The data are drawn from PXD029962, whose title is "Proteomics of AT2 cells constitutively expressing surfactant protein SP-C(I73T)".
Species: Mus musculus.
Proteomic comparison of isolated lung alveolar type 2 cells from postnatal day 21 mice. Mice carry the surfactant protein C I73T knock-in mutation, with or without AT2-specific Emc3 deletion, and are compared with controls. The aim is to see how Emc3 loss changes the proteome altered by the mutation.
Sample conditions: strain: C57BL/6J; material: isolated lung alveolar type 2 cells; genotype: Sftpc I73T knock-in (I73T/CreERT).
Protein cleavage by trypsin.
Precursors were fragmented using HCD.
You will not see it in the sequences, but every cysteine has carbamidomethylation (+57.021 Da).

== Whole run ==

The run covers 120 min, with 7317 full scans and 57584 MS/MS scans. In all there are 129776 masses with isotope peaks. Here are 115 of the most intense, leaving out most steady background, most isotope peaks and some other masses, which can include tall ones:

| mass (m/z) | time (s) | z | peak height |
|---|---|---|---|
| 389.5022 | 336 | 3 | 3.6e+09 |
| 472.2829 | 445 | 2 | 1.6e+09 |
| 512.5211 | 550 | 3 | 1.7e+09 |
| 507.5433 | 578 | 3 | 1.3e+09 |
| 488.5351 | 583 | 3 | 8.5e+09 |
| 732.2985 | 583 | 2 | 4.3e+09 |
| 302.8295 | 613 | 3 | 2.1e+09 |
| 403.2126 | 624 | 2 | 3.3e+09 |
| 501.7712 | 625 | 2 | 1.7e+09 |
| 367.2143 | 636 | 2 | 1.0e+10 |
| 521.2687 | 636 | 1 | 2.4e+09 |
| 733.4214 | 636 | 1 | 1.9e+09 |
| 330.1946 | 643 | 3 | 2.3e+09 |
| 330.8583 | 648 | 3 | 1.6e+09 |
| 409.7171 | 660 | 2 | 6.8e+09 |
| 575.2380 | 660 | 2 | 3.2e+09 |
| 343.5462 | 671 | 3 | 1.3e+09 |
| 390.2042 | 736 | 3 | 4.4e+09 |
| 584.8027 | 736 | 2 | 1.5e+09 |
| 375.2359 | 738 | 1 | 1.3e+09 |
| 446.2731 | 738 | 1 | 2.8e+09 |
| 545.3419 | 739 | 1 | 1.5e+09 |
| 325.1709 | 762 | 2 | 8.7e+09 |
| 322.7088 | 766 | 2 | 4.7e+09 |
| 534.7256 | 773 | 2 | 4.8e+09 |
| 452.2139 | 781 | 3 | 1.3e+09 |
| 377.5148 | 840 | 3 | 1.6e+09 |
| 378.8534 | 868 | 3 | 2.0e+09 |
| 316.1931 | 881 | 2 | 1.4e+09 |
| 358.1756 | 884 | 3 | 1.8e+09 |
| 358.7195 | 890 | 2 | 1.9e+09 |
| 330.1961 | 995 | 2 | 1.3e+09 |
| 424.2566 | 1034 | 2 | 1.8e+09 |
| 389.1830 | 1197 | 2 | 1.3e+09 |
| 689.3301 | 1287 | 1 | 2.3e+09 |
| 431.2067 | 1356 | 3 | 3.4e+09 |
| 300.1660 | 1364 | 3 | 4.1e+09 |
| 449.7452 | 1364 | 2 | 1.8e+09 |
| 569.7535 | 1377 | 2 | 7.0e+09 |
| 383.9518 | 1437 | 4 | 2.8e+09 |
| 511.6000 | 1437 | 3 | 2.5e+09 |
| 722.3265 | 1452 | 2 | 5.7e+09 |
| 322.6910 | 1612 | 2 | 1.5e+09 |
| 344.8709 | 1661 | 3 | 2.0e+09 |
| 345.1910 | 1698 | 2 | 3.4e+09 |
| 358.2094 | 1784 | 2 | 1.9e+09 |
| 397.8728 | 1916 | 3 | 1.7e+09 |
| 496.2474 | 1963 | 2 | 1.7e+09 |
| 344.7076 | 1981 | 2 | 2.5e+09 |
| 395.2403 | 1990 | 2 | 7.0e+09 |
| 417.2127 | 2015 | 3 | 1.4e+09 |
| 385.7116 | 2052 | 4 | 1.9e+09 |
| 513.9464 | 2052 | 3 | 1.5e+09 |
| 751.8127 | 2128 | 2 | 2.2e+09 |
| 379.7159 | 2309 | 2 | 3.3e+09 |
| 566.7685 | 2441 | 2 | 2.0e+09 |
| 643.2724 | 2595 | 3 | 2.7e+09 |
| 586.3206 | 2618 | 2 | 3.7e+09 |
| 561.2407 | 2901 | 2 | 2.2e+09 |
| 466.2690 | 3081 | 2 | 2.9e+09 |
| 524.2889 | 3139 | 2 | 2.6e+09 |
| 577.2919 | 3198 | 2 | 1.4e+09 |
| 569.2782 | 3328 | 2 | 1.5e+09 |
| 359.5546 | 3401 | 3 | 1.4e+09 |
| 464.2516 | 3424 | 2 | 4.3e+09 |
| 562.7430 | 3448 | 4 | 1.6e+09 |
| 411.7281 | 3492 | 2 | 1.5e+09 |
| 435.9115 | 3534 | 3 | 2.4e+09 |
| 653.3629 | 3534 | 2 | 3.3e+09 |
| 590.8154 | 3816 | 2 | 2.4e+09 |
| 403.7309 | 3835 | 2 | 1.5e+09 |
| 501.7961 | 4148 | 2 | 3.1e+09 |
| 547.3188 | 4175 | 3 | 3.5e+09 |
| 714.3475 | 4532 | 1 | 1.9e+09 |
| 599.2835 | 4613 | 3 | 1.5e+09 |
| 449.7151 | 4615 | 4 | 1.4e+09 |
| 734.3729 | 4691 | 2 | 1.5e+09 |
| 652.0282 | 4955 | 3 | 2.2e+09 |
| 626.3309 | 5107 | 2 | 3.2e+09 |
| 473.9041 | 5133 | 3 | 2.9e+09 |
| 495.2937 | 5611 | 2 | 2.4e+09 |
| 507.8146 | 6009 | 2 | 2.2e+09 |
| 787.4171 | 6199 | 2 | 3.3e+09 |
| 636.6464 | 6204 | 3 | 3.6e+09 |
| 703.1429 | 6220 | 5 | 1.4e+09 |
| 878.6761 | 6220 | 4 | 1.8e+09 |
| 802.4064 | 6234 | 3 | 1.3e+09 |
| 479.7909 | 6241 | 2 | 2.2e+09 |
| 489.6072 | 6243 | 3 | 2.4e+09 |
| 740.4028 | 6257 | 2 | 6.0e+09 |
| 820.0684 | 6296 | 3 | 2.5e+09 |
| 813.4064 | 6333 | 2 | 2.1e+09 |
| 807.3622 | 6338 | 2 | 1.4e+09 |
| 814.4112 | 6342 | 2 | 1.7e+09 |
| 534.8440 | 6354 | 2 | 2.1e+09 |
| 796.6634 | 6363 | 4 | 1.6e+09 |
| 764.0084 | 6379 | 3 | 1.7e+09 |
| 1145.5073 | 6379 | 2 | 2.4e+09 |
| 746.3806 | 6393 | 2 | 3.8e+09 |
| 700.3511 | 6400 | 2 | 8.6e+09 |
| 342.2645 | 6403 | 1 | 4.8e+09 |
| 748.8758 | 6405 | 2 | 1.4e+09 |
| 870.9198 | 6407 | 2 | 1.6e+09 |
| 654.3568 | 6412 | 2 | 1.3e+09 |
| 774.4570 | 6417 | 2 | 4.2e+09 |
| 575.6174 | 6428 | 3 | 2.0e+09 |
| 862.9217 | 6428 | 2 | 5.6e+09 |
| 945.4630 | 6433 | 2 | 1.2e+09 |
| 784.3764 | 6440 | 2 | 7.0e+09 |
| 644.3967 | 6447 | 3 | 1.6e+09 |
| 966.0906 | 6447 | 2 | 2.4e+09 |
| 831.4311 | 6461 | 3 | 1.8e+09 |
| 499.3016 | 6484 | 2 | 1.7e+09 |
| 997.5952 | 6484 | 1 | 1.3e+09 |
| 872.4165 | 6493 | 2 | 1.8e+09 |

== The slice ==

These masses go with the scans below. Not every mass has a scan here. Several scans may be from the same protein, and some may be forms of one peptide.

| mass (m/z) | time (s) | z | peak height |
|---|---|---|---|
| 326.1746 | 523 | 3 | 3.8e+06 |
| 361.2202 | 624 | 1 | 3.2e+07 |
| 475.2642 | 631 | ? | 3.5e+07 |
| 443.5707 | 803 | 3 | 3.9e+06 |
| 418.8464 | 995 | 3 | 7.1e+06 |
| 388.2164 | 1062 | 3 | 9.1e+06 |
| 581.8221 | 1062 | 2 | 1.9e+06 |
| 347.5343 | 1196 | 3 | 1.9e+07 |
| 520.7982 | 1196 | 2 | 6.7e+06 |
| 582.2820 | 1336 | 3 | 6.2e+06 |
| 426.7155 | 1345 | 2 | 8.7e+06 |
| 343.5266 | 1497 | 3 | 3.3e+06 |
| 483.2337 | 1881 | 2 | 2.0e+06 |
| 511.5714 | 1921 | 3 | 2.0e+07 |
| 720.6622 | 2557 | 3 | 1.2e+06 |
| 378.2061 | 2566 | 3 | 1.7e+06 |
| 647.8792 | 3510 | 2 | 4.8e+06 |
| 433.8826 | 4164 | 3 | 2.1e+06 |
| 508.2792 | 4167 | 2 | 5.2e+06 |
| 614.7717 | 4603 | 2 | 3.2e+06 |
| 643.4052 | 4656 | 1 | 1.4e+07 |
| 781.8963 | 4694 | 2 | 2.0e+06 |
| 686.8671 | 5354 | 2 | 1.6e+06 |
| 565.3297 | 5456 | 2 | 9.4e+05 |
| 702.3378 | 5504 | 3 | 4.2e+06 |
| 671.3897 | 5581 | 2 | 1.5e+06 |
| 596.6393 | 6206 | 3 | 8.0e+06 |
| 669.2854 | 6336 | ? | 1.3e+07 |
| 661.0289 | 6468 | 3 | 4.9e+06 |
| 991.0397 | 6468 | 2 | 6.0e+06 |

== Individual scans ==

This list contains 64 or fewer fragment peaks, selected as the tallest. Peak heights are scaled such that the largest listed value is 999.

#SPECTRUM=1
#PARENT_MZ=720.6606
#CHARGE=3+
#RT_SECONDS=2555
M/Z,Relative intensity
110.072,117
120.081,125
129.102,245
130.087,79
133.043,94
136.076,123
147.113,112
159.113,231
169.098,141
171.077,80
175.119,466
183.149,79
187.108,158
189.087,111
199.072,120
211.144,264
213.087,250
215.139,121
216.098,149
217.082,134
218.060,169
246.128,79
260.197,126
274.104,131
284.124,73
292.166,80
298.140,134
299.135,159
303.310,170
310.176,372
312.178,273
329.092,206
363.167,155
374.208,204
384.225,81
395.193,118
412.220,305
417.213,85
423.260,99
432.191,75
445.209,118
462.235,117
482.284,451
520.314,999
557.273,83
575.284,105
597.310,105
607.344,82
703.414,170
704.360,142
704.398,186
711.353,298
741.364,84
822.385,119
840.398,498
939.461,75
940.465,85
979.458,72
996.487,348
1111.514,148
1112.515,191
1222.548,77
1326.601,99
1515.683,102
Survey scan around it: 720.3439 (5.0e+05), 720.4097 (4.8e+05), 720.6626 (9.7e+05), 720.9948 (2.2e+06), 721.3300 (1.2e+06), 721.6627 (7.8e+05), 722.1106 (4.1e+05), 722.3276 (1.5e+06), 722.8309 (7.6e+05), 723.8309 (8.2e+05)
Best hit: VSEGCLTSSQDGVENDGLHR (confidence 99%)
Marked peaks: y7 (840.40), y1 (175.12), y4 (482.28), y9 (996.49), y6 (711.35), y2 (312.18), a2 (159.11), y10 isotope (1112.52), b2 (187.11), y10 (1111.51), b2-H2O (169.10), b3-H2O (298.14), SEG internal (274.10), y7-H2O (822.39), imm(H) (110.07), y5 (597.31), y12 (1326.60), imm(C(cam)) (133.04), y8 isotope (940.47), y11-NH3 (1222.55), y8 (939.46), GCLT internal (432.19), y9-NH3 (979.46)

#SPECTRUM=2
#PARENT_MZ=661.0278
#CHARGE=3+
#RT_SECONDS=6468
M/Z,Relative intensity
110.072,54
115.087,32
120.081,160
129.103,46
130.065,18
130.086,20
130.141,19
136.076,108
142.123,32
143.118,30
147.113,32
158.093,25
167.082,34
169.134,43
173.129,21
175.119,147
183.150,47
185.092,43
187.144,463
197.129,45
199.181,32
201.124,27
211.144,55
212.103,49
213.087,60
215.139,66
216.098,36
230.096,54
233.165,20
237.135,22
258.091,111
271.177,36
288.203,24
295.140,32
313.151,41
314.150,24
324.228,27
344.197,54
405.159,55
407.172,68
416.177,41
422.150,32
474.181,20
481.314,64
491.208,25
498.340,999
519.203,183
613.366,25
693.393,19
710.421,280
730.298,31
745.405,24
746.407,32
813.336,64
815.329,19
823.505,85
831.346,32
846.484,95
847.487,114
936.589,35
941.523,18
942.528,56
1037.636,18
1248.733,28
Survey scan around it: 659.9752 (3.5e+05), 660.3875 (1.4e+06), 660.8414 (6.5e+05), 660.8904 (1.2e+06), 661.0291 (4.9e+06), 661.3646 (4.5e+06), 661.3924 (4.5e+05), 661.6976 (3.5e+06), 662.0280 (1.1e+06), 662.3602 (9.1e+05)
Best hit: TIPCFNPNTLLPDPLLR (confidence 99%)
Marked peaks: y4 (498.34), a2 (187.14), y6 (710.42), PCFN internal (519.20), imm(F) (120.08), y1 (175.12), PC internal (258.09), y7 (823.51), b2 (215.14), y4-NH3 (481.31), PD internal (213.09), PCF internal (405.16), IP internal (211.14), PC-CO internal (230.10), NP internal (212.10), IP-CO internal (183.15), b2-H2O (197.13), PD-CO internal (185.09), PNT internal (313.15), y2-NH3 (271.18), NT internal (216.10), y8 (936.59), CFN internal (422.15), PNT-H2O internal (295.14), PCFNPN internal (730.30), y11 (1248.73), LLP internal (324.23), y1-NH3 (158.09), y5 (613.37), y2 (288.20), y6-NH3 (693.39), y9 (1037.64)

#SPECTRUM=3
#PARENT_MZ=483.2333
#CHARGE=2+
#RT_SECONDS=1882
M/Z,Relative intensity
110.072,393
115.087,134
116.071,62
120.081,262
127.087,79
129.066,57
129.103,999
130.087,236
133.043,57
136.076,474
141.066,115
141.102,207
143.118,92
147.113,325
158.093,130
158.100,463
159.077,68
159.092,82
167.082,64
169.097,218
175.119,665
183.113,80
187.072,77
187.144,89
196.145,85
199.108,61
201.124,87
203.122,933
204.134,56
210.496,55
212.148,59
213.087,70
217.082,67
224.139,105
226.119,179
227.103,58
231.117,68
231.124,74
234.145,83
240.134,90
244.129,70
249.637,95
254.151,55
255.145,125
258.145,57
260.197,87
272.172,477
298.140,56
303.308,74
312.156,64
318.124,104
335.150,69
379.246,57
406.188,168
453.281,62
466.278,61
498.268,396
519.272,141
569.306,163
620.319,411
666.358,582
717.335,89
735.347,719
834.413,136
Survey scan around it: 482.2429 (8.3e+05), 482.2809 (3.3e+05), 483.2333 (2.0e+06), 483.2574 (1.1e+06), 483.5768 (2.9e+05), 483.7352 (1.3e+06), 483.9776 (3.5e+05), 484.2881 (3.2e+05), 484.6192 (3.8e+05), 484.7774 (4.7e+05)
Best hit: MVDTLACR (confidence 99%)
Marked peaks: a2 (203.12), y6 (735.35), y1 (175.12), y5 (620.32), y3 (406.19), y4 (519.27), y7 (834.41), y1-NH3 (158.09), y2-NH3 (318.12), y6-H2O (717.34), y2 (335.15), b2 (231.12), imm(C(cam)) (133.04)

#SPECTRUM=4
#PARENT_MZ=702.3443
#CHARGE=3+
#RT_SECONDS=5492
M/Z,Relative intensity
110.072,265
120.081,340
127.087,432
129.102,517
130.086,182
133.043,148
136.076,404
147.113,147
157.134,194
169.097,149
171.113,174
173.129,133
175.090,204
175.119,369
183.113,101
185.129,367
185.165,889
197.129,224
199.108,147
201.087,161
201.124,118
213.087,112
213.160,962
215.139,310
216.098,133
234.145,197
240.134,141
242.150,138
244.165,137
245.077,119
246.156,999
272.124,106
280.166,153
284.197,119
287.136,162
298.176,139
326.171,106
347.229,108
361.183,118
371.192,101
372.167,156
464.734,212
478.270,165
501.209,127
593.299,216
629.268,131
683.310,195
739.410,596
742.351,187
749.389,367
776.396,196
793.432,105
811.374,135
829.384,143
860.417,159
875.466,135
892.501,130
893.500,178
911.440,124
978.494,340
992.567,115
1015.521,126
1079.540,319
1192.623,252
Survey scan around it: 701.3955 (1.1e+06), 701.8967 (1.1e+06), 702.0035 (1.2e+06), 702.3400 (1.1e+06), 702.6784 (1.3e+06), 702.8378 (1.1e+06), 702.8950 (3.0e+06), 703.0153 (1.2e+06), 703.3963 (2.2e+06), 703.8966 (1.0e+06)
Best hit: LAVVDENDTCLVYDIHTK (confidence 90%)
Marked peaks: y1-H2O (129.10), imm(Y) (136.08), b2 (185.13), imm(H) (110.07), y6 (776.40), a2 (157.13), y1-NH3 (130.09), imm(C(cam)) (133.04), y1 (147.11), y7 (875.47), b3 (284.20)

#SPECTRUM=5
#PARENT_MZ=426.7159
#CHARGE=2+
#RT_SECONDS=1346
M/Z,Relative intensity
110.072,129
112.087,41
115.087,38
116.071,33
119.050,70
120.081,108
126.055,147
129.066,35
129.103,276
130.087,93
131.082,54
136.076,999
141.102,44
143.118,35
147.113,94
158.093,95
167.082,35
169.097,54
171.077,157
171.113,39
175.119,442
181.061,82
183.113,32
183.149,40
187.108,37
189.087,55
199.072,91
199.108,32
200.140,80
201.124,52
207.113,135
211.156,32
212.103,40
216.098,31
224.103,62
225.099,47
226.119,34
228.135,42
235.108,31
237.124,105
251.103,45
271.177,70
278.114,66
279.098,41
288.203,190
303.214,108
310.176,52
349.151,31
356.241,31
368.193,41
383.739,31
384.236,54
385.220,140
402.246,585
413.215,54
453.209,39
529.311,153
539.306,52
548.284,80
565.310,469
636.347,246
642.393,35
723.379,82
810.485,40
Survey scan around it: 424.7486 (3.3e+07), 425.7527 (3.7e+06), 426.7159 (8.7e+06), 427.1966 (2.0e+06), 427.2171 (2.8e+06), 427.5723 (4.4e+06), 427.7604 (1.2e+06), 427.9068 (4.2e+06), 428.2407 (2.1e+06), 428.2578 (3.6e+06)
Best hit: ESAYNLR (confidence 99%)
Marked peaks: imm(Y) (136.08), y3 (402.25), y4 (565.31), y1 (175.12), y5 (636.35), y2 (288.20), y3-NH3 (385.22), AY-CO internal (207.11), y1-NH3 (158.09), b2-H2O (199.07), y6 (723.38), y4-NH3 (548.28), NL-CO internal (200.14), y2-NH3 (271.18), YN internal (278.11), a2 (189.09), y3-H2O (384.24), NL internal (228.14), imm(R-NH3) (112.09), AYN internal (349.15), AY internal (235.11)

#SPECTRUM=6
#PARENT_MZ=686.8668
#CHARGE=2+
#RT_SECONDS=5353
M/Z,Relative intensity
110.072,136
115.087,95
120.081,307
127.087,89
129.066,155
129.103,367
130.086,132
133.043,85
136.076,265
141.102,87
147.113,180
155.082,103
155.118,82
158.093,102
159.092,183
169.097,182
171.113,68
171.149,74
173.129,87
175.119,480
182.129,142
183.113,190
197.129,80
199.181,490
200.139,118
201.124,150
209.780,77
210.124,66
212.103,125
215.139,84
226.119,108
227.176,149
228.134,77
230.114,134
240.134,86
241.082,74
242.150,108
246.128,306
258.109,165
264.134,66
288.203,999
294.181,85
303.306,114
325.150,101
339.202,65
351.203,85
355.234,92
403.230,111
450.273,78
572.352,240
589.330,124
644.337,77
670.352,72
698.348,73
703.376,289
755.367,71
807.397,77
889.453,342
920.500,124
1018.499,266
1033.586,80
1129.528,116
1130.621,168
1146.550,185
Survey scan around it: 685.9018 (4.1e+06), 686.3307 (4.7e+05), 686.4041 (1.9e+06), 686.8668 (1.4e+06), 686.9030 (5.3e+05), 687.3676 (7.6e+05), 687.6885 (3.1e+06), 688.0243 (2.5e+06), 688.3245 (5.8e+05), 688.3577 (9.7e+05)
Best hit: LIQEWNSVDLR (confidence 99%)
Marked peaks: y2 (288.20), a2 (199.18), y1 (175.12), y7 (889.45), y6 (703.38), y8 (1018.50), y9 (1146.55), imm(W) (159.09), b2 (227.18), y5 (589.33), y9-NH3 (1129.53), y3 (403.23), y1-NH3 (158.09), b3 (355.23), b5 (670.35)

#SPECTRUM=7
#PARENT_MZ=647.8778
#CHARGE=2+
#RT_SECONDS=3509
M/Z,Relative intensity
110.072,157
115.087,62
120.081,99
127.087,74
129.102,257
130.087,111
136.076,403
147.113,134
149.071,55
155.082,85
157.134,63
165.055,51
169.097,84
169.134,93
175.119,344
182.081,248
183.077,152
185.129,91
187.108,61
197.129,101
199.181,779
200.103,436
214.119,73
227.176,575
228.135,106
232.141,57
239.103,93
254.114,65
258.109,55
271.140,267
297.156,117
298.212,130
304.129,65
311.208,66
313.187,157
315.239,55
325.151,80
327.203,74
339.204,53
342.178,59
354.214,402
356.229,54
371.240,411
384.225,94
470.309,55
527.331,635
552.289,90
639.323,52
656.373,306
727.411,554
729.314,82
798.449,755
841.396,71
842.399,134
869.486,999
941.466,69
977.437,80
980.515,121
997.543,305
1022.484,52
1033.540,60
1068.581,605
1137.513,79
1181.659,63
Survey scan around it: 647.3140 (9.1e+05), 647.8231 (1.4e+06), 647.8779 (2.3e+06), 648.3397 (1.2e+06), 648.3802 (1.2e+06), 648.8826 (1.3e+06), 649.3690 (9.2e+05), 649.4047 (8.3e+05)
Best hit: ILAQAAAEGVPVR (confidence 99%)
Marked peaks: y9 (869.49), a2 (199.18), y8 (798.45), y5 (527.33), y11 (1068.58), b2 (227.18), y7 (727.41), AQ internal (200.10), y3 (371.24), y3-NH3 (354.21), y1 (175.12), y6 (656.37), y10 (997.54), AQA internal (271.14), LAQ internal (313.19), b3 (298.21), y10-NH3 (980.52), VP internal (197.13), LAQA internal (384.23), VP-CO internal (169.13), LA internal (185.13), AAA internal (214.12), LA-CO internal (157.13), y12 (1181.66), AQAA internal (342.18), AEG internal (258.11), y4 (470.31)

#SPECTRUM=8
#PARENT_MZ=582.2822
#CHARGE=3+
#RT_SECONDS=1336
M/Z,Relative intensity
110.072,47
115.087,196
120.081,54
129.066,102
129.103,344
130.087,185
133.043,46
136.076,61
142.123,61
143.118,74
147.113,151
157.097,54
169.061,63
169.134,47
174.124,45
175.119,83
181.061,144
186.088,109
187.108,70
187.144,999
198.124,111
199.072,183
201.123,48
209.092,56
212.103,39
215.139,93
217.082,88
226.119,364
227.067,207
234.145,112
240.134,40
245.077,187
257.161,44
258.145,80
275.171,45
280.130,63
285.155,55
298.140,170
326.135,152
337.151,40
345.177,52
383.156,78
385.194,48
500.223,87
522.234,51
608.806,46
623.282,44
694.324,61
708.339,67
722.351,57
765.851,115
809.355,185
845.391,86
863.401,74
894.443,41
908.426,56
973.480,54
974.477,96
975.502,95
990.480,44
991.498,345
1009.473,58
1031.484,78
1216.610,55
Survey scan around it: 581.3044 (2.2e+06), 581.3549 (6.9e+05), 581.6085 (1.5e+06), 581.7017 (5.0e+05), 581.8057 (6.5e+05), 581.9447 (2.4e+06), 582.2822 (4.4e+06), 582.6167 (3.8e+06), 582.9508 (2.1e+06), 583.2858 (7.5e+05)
Best hit: TLDGGNRPPDVTCQSK (confidence 99%)
Marked peaks: a2 (187.14), y1-H2O (129.10), y1-NH3 (130.09), y1 (147.11), y14++ (765.85), y2 (234.15), b2 (215.14), y9 (1031.48), y13++ (708.34), y6 (722.35), y3-NH3 (345.18), y4 (522.23), GGNR internal (385.19), imm(C(cam)) (133.04), y5 (623.28)

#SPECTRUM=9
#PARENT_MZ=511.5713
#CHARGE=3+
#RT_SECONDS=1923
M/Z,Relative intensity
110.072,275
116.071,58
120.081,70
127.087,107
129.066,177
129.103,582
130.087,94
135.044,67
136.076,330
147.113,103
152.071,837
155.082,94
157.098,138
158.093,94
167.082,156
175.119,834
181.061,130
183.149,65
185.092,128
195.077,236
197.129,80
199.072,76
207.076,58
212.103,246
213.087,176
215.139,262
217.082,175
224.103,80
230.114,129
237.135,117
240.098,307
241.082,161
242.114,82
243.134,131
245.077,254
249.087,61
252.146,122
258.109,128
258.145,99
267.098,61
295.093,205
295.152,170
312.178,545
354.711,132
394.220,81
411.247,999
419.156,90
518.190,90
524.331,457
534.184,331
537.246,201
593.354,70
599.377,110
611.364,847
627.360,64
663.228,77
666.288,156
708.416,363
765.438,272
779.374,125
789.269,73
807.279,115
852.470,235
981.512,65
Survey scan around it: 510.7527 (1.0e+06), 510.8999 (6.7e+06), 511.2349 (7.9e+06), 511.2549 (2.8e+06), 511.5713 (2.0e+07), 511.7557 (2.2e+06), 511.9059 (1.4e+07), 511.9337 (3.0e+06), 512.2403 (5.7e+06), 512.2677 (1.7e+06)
Best hit: no confident match

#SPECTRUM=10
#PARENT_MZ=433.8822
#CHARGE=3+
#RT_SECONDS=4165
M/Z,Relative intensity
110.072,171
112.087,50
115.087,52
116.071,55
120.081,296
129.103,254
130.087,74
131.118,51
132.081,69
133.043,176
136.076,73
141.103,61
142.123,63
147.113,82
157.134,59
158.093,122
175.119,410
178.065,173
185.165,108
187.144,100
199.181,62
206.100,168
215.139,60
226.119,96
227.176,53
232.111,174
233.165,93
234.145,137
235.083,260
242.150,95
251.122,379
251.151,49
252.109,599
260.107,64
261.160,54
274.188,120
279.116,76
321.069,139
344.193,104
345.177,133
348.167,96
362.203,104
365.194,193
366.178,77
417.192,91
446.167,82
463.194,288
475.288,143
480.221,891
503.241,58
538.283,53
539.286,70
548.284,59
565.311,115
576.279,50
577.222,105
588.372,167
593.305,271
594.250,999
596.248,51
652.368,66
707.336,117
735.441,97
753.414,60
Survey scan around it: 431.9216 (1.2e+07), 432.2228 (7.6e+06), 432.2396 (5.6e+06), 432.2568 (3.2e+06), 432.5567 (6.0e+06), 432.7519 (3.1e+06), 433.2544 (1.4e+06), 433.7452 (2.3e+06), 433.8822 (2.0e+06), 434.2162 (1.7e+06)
Best hit: NHLDILCCVR (confidence 99%)
Marked peaks: y4 (594.25), b4 (480.22), b2 (252.11), y1 (175.12), b4-NH3 (463.19), b5 (593.31), b2-NH3 (235.08), b3 (365.19), imm(C(cam)) (133.04), CV-CO internal (232.11), imm(H) (110.07), CC internal (321.07), y1-NH3 (158.09), y2 (274.19), y5 (707.34), a5 (565.31), y4-NH3 (577.22), b3-NH3 (348.17), y3-NH3 (417.19), HLD internal (366.18), CV internal (260.11), IL-CO internal (199.18), IL internal (227.18), imm(R-NH3) (112.09), b5-NH3 (576.28), HL internal (251.15)

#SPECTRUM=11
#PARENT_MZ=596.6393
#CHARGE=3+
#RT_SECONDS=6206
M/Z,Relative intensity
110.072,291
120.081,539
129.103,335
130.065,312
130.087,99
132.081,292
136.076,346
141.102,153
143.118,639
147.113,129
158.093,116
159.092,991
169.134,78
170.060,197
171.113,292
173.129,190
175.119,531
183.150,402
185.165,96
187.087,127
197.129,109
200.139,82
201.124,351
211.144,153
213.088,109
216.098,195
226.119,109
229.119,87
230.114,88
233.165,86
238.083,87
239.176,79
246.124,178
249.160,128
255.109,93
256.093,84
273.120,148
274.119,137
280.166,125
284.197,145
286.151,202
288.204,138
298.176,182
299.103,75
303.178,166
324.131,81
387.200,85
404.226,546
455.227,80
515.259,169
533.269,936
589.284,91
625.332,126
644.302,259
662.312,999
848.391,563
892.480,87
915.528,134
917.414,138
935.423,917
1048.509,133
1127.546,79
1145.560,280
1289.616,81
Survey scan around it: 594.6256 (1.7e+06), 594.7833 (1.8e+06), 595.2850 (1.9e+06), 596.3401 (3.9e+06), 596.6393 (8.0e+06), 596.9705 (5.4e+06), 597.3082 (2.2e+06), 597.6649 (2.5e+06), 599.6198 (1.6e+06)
Best hit: GLLSQGSPLSWEETQR (confidence 99%)
Marked peaks: y5 (662.31), imm(W) (159.09), y4 (533.27), y7 (935.42), a2 (143.12), y6 (848.39), y3 (404.23), y1 (175.12), PL-CO internal (183.15), LS internal (201.12), b2 (171.11), y9 (1145.56), y5-H2O (644.30), y2-NH3 (286.15), SQ internal (216.10), LS-CO internal (173.13), SPL internal (298.18), SW-CO internal (246.12), y4-H2O (515.26), y2 (303.18), PL internal (211.14), SQG internal (273.12), b3 (284.20), y7-H2O (917.41), SW internal (274.12), y8 (1048.51), b7-H2O (625.33), SPL-H2O internal (280.17), y1-NH3 (158.09), SQG-H2O internal (255.11), TQ internal (230.11), y3-NH3 (387.20), y11 (1289.62), y9-H2O (1127.55)

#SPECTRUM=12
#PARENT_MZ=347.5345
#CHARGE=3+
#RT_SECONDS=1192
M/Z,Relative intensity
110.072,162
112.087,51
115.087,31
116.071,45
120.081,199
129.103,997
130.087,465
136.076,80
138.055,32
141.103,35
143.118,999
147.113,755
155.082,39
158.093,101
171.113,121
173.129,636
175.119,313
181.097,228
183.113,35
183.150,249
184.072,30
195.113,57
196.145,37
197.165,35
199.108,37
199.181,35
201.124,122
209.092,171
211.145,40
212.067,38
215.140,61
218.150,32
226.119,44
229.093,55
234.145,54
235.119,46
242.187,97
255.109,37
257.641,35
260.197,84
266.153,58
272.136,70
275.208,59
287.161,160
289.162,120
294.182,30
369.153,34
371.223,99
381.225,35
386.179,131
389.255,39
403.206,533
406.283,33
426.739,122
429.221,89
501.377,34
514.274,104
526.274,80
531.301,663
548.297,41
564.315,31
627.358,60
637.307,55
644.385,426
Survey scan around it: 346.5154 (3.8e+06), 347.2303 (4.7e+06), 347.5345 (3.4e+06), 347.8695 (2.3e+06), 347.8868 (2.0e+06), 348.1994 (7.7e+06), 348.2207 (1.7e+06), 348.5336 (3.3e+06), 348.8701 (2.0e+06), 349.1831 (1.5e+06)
Best hit: GLEPLKNNR (confidence 99%)
Marked peaks: a2 (143.12), y4 (531.30), y3 (403.21), y5 (644.39), y1 (175.12), PL-CO internal (183.15), y3-NH3 (386.18), y7-H2O++ (426.74), b2 (171.11), y2 (289.16), y4-NH3 (514.27), y1-NH3 (158.09), y6++ (371.22), LK internal (242.19), y2-NH3 (272.14), y5-NH3 (627.36), y4++ (266.15), NN internal (229.09), imm(R-NH3) (112.09), PL internal (211.15), y4-NH3++ (257.64)

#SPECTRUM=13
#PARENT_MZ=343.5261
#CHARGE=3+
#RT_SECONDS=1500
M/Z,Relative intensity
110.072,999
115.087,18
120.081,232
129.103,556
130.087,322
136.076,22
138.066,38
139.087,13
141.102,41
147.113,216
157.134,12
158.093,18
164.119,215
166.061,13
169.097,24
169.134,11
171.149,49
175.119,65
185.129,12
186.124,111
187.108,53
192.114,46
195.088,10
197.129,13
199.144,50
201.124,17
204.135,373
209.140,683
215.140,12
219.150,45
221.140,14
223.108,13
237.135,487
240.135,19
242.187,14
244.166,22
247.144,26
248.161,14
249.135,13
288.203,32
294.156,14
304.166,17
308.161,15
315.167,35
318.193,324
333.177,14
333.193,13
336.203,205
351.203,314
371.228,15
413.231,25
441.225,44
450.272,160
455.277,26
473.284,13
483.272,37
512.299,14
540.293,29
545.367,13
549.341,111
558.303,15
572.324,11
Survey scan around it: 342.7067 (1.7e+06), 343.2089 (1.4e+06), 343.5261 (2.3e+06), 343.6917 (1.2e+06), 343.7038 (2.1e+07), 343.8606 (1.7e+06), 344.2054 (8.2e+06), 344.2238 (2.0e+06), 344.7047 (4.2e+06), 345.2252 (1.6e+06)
Best hit: LKEPDIEGK (confidence 98%)
Marked peaks: y1-H2O (129.10), y2 (204.14), y1-NH3 (130.09), y1 (147.11), b4-H2O (450.27), y2-H2O (186.12), y2-NH3 (187.11), y3-H2O (315.17), b3 (371.23), y3 (333.18), b2 (242.19)

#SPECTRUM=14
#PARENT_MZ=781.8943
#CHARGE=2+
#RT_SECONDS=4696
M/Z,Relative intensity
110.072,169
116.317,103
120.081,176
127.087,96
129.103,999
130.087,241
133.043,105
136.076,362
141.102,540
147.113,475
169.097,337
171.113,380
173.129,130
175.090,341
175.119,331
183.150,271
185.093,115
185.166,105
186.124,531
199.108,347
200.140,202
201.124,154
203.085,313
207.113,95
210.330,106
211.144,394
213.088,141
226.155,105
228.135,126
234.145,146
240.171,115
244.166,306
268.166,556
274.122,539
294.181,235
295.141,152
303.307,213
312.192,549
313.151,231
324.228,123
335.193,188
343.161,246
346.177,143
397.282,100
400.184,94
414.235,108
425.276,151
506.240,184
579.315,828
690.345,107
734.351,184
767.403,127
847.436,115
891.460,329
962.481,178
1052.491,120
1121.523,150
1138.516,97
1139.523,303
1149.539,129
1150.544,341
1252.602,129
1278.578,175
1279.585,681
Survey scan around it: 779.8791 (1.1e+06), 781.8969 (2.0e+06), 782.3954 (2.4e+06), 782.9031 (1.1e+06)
Best hit: TPLLSCPSQPFTSK (confidence 90%)
Marked peaks: y1-H2O (129.10), y5 (579.32), b3 (312.19), y1 (147.11), a2 (171.11), b2 (199.11), y8 (891.46), y1-NH3 (130.09), b3-H2O (294.18), PSQ internal (313.15), y3 (335.19), imm(F) (120.08), PSQ-H2O internal (295.14), b4 (425.28), y2 (234.15), PFT internal (346.18), PLL internal (324.23), y6-NH3 (690.35), imm(C(cam)) (133.04), a4 (397.28), y10 (1138.52)

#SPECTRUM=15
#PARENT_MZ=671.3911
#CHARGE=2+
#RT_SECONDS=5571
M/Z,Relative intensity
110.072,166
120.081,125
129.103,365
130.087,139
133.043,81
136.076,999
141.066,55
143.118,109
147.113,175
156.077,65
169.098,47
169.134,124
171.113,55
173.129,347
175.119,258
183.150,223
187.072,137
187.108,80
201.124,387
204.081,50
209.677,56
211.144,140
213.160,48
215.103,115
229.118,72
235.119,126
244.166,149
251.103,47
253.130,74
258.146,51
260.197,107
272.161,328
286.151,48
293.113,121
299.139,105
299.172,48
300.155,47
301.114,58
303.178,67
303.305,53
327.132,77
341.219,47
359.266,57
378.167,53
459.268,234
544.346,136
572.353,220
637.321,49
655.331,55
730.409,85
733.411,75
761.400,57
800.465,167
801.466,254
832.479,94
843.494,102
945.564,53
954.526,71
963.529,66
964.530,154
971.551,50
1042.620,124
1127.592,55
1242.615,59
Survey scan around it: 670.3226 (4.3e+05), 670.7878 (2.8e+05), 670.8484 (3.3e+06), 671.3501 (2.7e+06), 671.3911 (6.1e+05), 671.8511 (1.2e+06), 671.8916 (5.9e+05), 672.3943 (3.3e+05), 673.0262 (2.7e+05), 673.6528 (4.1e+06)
Best hit: SLAVQLADGQVLK (confidence 99%)
Marked peaks: b2 (201.12), y1-H2O (129.10), a2 (173.13), b3 (272.16), y1 (147.11), a3 (244.17), y1-NH3 (130.09), y5 (544.35), y2 (260.20), y8 (843.49), y7 (730.41), y9-NH3 (954.53), DGQ internal (301.11), y3 (359.27), y9 (971.55), AVQ internal (299.17), VQL internal (341.22), LAD internal (300.16)

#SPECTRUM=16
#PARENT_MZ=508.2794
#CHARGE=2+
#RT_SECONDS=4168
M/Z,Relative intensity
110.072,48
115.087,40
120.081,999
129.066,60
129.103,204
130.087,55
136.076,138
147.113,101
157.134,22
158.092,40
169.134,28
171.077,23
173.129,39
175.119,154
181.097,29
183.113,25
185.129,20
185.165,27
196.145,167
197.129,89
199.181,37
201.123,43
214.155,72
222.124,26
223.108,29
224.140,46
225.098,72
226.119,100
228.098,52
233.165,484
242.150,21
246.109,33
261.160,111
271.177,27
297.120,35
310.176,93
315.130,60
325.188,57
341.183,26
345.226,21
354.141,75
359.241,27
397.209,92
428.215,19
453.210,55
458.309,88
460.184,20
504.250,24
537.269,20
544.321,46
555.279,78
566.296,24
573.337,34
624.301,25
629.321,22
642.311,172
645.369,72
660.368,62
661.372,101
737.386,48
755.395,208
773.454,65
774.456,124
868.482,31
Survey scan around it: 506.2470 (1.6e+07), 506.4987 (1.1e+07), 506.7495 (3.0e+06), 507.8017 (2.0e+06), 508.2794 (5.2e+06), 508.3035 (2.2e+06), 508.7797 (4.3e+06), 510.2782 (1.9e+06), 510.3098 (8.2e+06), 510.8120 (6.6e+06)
Best hit: FLLSGTSYK (confidence 99%)
Marked peaks: imm(F) (120.08), a2 (233.17), y7 (755.40), y1-H2O (129.10), y6 (642.31), imm(Y) (136.08), b2 (261.16), y1 (147.11), y2 (310.18), y3 (397.21), y5 (555.28), y1-NH3 (130.09), SGT-H2O internal (228.10), y7-H2O (737.39), LS internal (201.12), LS-CO internal (173.13), SGT internal (246.11), y8 (868.48), y6-H2O (624.30), LS-H2O internal (183.11), y5-H2O (537.27)

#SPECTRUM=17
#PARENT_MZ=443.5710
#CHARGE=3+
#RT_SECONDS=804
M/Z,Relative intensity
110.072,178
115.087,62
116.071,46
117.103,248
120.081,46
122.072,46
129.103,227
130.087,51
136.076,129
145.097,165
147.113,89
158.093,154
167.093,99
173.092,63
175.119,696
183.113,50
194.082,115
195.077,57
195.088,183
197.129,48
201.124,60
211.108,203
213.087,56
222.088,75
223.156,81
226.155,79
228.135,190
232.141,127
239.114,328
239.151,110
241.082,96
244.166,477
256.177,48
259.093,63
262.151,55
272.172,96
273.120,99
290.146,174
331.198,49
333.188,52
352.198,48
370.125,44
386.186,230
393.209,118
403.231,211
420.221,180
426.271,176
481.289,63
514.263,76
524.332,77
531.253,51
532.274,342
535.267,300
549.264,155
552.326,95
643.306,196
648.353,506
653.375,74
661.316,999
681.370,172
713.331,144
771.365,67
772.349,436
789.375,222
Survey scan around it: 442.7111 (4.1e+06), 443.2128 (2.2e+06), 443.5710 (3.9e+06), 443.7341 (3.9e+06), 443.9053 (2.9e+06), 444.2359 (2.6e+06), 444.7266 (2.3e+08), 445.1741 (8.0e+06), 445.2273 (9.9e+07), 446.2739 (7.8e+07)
Best hit: VRPQAEVESTGR (confidence 99%)
Marked peaks: y1 (175.12), y4 (420.22), b6 (681.37), y5 (549.26), y1-NH3 (158.09), y2 (232.14), b2-NH3 (239.15), b5 (552.33), a5 (524.33), a6 (653.38), b4 (481.29), y3 (333.19), y5-H2O (531.25), b2 (256.18)

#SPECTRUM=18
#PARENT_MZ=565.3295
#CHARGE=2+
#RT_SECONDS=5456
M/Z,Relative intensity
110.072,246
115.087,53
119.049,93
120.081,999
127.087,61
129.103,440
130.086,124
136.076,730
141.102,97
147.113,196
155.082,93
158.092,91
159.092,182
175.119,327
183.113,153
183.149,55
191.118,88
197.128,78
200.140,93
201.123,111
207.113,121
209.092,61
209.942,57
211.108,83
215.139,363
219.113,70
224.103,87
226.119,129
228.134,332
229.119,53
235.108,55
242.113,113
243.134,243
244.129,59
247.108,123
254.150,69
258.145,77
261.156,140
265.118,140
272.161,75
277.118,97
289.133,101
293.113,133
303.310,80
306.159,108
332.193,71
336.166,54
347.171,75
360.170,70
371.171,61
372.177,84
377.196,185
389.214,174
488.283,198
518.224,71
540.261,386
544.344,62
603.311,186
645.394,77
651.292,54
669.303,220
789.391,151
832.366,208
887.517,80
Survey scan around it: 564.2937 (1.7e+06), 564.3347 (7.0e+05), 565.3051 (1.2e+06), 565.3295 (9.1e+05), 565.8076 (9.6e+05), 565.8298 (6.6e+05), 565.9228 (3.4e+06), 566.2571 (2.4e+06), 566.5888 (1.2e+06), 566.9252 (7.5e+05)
Best hit: IEELTGLLNK (confidence 90%)
Marked peaks: y1-H2O (129.10), a2 (215.14), b2 (243.13), y1 (147.11), y2 (261.16), y1-NH3 (130.09), b3 (372.18), y8 (887.52), y6 (645.39), y5 (544.34), y2-NH3 (244.13)
Probably co-isolated: LNIWDVGGQK, 2+, precursor 565.31. Ions: b2 (228.13), y3 (332.19), y4 (389.21), y5 (488.28), y6 (603.31), y7 (789.39)

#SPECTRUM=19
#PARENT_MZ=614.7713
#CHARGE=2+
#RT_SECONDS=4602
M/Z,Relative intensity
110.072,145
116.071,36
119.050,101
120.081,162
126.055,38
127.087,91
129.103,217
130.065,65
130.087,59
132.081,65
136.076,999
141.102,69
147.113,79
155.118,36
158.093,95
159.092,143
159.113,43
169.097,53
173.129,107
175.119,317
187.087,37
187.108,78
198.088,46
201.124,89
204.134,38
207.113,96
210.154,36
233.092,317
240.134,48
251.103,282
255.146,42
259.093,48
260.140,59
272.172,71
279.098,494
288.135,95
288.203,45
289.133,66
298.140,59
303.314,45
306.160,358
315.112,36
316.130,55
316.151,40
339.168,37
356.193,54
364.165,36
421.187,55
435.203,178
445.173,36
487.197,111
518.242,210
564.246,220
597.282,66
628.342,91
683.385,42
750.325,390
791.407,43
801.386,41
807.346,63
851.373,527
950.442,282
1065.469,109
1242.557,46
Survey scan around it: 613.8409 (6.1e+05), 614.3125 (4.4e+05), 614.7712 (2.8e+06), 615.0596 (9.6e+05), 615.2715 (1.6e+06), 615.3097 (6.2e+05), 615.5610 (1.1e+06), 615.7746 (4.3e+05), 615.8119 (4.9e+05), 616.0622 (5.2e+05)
Best hit: YDVTWEEMR (confidence 99%)
Marked peaks: imm(Y) (136.08), y6 (851.37), b2 (279.10), y5 (750.33), y2 (306.16), y1 (175.12), a2 (251.10), y7 (950.44), y4 (564.25), y3 (435.20), imm(W) (159.09), y8 (1065.47), VT-CO internal (173.13), y1-NH3 (158.09), TW internal (288.14), VT internal (201.12), y2-NH3 (289.13), TW-CO internal (260.14), DVT-H2O internal (298.14), WE internal (316.13), EE internal (259.09), DVT internal (316.15), WEE internal (445.17)

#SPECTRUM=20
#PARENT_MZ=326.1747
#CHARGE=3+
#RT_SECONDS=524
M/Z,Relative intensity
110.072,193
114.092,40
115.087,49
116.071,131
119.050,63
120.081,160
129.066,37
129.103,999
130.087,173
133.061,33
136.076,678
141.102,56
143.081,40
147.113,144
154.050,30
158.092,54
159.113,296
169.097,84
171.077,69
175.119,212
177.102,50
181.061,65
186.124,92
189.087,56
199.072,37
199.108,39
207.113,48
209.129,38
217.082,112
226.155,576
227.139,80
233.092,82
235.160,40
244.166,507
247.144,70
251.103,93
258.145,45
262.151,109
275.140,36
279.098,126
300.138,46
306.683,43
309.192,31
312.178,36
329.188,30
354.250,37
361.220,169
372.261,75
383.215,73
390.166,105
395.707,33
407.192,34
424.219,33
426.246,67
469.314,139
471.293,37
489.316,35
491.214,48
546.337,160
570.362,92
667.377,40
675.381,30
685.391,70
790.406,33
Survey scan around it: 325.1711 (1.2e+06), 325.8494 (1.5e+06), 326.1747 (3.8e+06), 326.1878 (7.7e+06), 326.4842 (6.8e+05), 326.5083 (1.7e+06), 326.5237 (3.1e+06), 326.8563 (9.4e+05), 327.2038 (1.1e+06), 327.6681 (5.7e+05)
Best hit: SVDEGKVSR (confidence 99%)
Marked peaks: a2 (159.11), y1 (175.12), y3 (361.22), y5 (546.34), y2 (262.15), b2-H2O (169.10), y1-NH3 (158.09), b6-NH3++ (300.14), y4 (489.32), y7 (790.41), y7++ (395.71), y6-H2O++ (329.19), y6 (675.38)

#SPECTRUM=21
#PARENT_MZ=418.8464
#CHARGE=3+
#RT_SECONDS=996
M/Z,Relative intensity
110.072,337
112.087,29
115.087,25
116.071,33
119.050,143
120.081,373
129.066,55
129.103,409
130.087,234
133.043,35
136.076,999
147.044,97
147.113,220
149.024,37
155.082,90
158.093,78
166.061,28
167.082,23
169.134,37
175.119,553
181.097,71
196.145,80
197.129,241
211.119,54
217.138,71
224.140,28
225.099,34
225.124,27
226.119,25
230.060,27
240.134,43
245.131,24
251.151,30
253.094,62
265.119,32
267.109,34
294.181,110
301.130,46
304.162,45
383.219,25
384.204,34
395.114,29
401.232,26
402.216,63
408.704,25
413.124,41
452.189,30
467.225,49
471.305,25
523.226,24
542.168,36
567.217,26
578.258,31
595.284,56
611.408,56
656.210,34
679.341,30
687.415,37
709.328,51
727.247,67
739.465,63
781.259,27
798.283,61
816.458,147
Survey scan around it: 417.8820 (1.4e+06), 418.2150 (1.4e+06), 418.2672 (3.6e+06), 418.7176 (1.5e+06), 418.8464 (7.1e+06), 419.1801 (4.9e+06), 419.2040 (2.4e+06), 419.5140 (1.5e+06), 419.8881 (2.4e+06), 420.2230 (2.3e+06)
Best hit: YCDHENAAFK (confidence 90%)
Marked peaks: imm(Y) (136.08), y1-H2O (129.10), imm(F) (120.08), imm(H) (110.07), y1-NH3 (130.09), y1 (147.11), y2 (294.18), CDH internal (413.12), CDHE internal (542.17), imm(C(cam)) (133.04), y6 (679.34), HENA internal (452.19), y7++ (408.70)

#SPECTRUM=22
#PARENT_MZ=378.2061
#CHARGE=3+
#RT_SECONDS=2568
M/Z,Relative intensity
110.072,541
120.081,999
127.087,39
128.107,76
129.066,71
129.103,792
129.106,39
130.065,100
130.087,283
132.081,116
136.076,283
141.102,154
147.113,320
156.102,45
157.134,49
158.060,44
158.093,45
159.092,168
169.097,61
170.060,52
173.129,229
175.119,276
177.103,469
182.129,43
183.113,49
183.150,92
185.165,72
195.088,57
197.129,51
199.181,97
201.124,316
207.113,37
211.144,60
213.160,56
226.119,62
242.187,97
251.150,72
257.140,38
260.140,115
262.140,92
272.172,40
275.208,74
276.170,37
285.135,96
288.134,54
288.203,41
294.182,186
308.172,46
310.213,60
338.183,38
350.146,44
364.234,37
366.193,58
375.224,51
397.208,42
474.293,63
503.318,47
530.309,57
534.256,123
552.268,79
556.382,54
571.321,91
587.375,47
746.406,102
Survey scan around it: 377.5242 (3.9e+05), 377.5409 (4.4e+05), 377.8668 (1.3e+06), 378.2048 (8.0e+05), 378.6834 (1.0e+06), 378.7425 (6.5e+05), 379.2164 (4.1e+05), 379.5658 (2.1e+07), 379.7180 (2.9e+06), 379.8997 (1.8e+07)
Best hit: VTWAGDLDKK (confidence 99%)
Marked peaks: y1-H2O (129.10), y1 (147.11), b2 (201.12), y1-NH3 (130.09), a2 (173.13), imm(W) (159.09), y7 (746.41), y2 (275.21), b2-H2O (183.11), y4 (503.32)

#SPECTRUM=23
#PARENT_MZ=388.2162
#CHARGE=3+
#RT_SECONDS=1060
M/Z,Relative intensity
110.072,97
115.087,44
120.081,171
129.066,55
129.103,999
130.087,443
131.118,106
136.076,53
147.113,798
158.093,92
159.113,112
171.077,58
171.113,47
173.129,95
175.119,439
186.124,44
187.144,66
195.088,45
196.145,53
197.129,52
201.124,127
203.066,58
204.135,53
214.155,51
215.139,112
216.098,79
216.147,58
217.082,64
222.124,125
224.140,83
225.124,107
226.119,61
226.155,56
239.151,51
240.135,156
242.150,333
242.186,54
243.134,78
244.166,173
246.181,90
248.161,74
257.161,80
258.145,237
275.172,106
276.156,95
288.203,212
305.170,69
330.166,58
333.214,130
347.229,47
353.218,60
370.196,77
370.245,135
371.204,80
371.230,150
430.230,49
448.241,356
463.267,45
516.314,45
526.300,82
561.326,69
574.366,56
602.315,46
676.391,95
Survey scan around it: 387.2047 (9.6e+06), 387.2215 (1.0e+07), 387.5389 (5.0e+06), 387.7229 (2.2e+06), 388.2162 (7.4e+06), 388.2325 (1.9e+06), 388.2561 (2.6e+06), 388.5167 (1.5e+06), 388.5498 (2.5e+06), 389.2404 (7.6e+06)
Best hit: IKDGSTIDSVK (confidence 95%)
Marked peaks: y1-H2O (129.10), y1 (147.11), y1-NH3 (130.09), y4 (448.24), y3 (333.21), y2 (246.18), y5 (561.33), TID internal (330.17), b2 (242.19), y4-H2O (430.23), b6 (602.32)

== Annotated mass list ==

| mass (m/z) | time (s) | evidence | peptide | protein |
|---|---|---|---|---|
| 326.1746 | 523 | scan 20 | SVDEGKVSR | Sec23ip |
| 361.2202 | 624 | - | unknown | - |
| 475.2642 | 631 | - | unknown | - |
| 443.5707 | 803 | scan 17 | VRPQAEVESTGR | Ccdc40 |
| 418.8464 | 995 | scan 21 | YCDHENAAFK | Tor1aip1 (or a close relative) |
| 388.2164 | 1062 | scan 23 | IKDGSTIDSVK | Gipc2 |
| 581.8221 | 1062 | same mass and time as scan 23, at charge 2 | IKDGSTIDSVK | Gipc2 |
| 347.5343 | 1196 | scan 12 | GLEPLKNNR | Gclc |
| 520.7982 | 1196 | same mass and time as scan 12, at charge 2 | GLEPLKNNR | Gclc |
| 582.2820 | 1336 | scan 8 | TLDGGNRPPDVTCQSK | Lmtk2 |
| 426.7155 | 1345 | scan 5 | ESAYNLR | Tor1aip1 |
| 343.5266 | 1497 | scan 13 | LKEPDIEGK | Lmtk2 |
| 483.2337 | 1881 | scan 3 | MVDTLACR | Htt |
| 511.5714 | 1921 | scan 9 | unknown | - |
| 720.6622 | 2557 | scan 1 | VSEGCLTSSQDGVENDGLHR | Pus7 |
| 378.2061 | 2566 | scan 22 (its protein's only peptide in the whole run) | VTWAGDLDKK | Mpzl1 (rests on one peptide) |
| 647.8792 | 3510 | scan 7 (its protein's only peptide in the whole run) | ILAQAAAEGVPVR | Yif1b (rests on one peptide) |
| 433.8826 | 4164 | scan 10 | NHLDILCCVR | Npc1 |
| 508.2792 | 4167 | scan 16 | FLLSGTSYK | Hadhb |
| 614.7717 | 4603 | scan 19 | YDVTWEEMR | Emc2 |
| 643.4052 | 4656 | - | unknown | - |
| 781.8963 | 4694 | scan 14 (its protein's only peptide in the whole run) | TPLLSCPSQPFTSK | Edem2 (rests on one peptide) |
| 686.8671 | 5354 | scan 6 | LIQEWNSVDLR | Gne |
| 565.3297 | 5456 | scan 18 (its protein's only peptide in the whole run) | IEELTGLLNK | Ppfibp2 (rests on one peptide) |
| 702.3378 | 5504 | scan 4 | LAVVDENDTCLVYDIHTK | Ift122 |
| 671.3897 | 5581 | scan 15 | SLAVQLADGQVLK | Elp1 |
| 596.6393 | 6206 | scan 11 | GLLSQGSPLSWEETQR | Gclc |
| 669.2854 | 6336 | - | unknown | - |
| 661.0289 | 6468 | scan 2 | TIPCFNPNTLLPDPLLR | Ca8 |
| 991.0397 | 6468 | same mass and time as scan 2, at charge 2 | TIPCFNPNTLLPDPLLR | Ca8 |

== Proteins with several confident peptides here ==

- Scans 5 and 21: 2 peptides of Torsin-1A-interacting protein 1 (Tor1aip1, Q921T2). These scans cover residues 101-107 and 507-516 of its 595 residues. 1 of the peptides could also come from a close relative.
- Scans 8 and 13: 2 peptides of Serine/threonine-protein kinase LMTK2 (Lmtk2, Q3TYD6). These scans cover residues 846-861 and 1225-1233 of its 1471 residues.
- Scans 11 and 12: 2 peptides of Glutamate--cysteine ligase catalytic subunit (Gclc, P97494). These scans cover residues 2-17 and 313-321 of its 637 residues.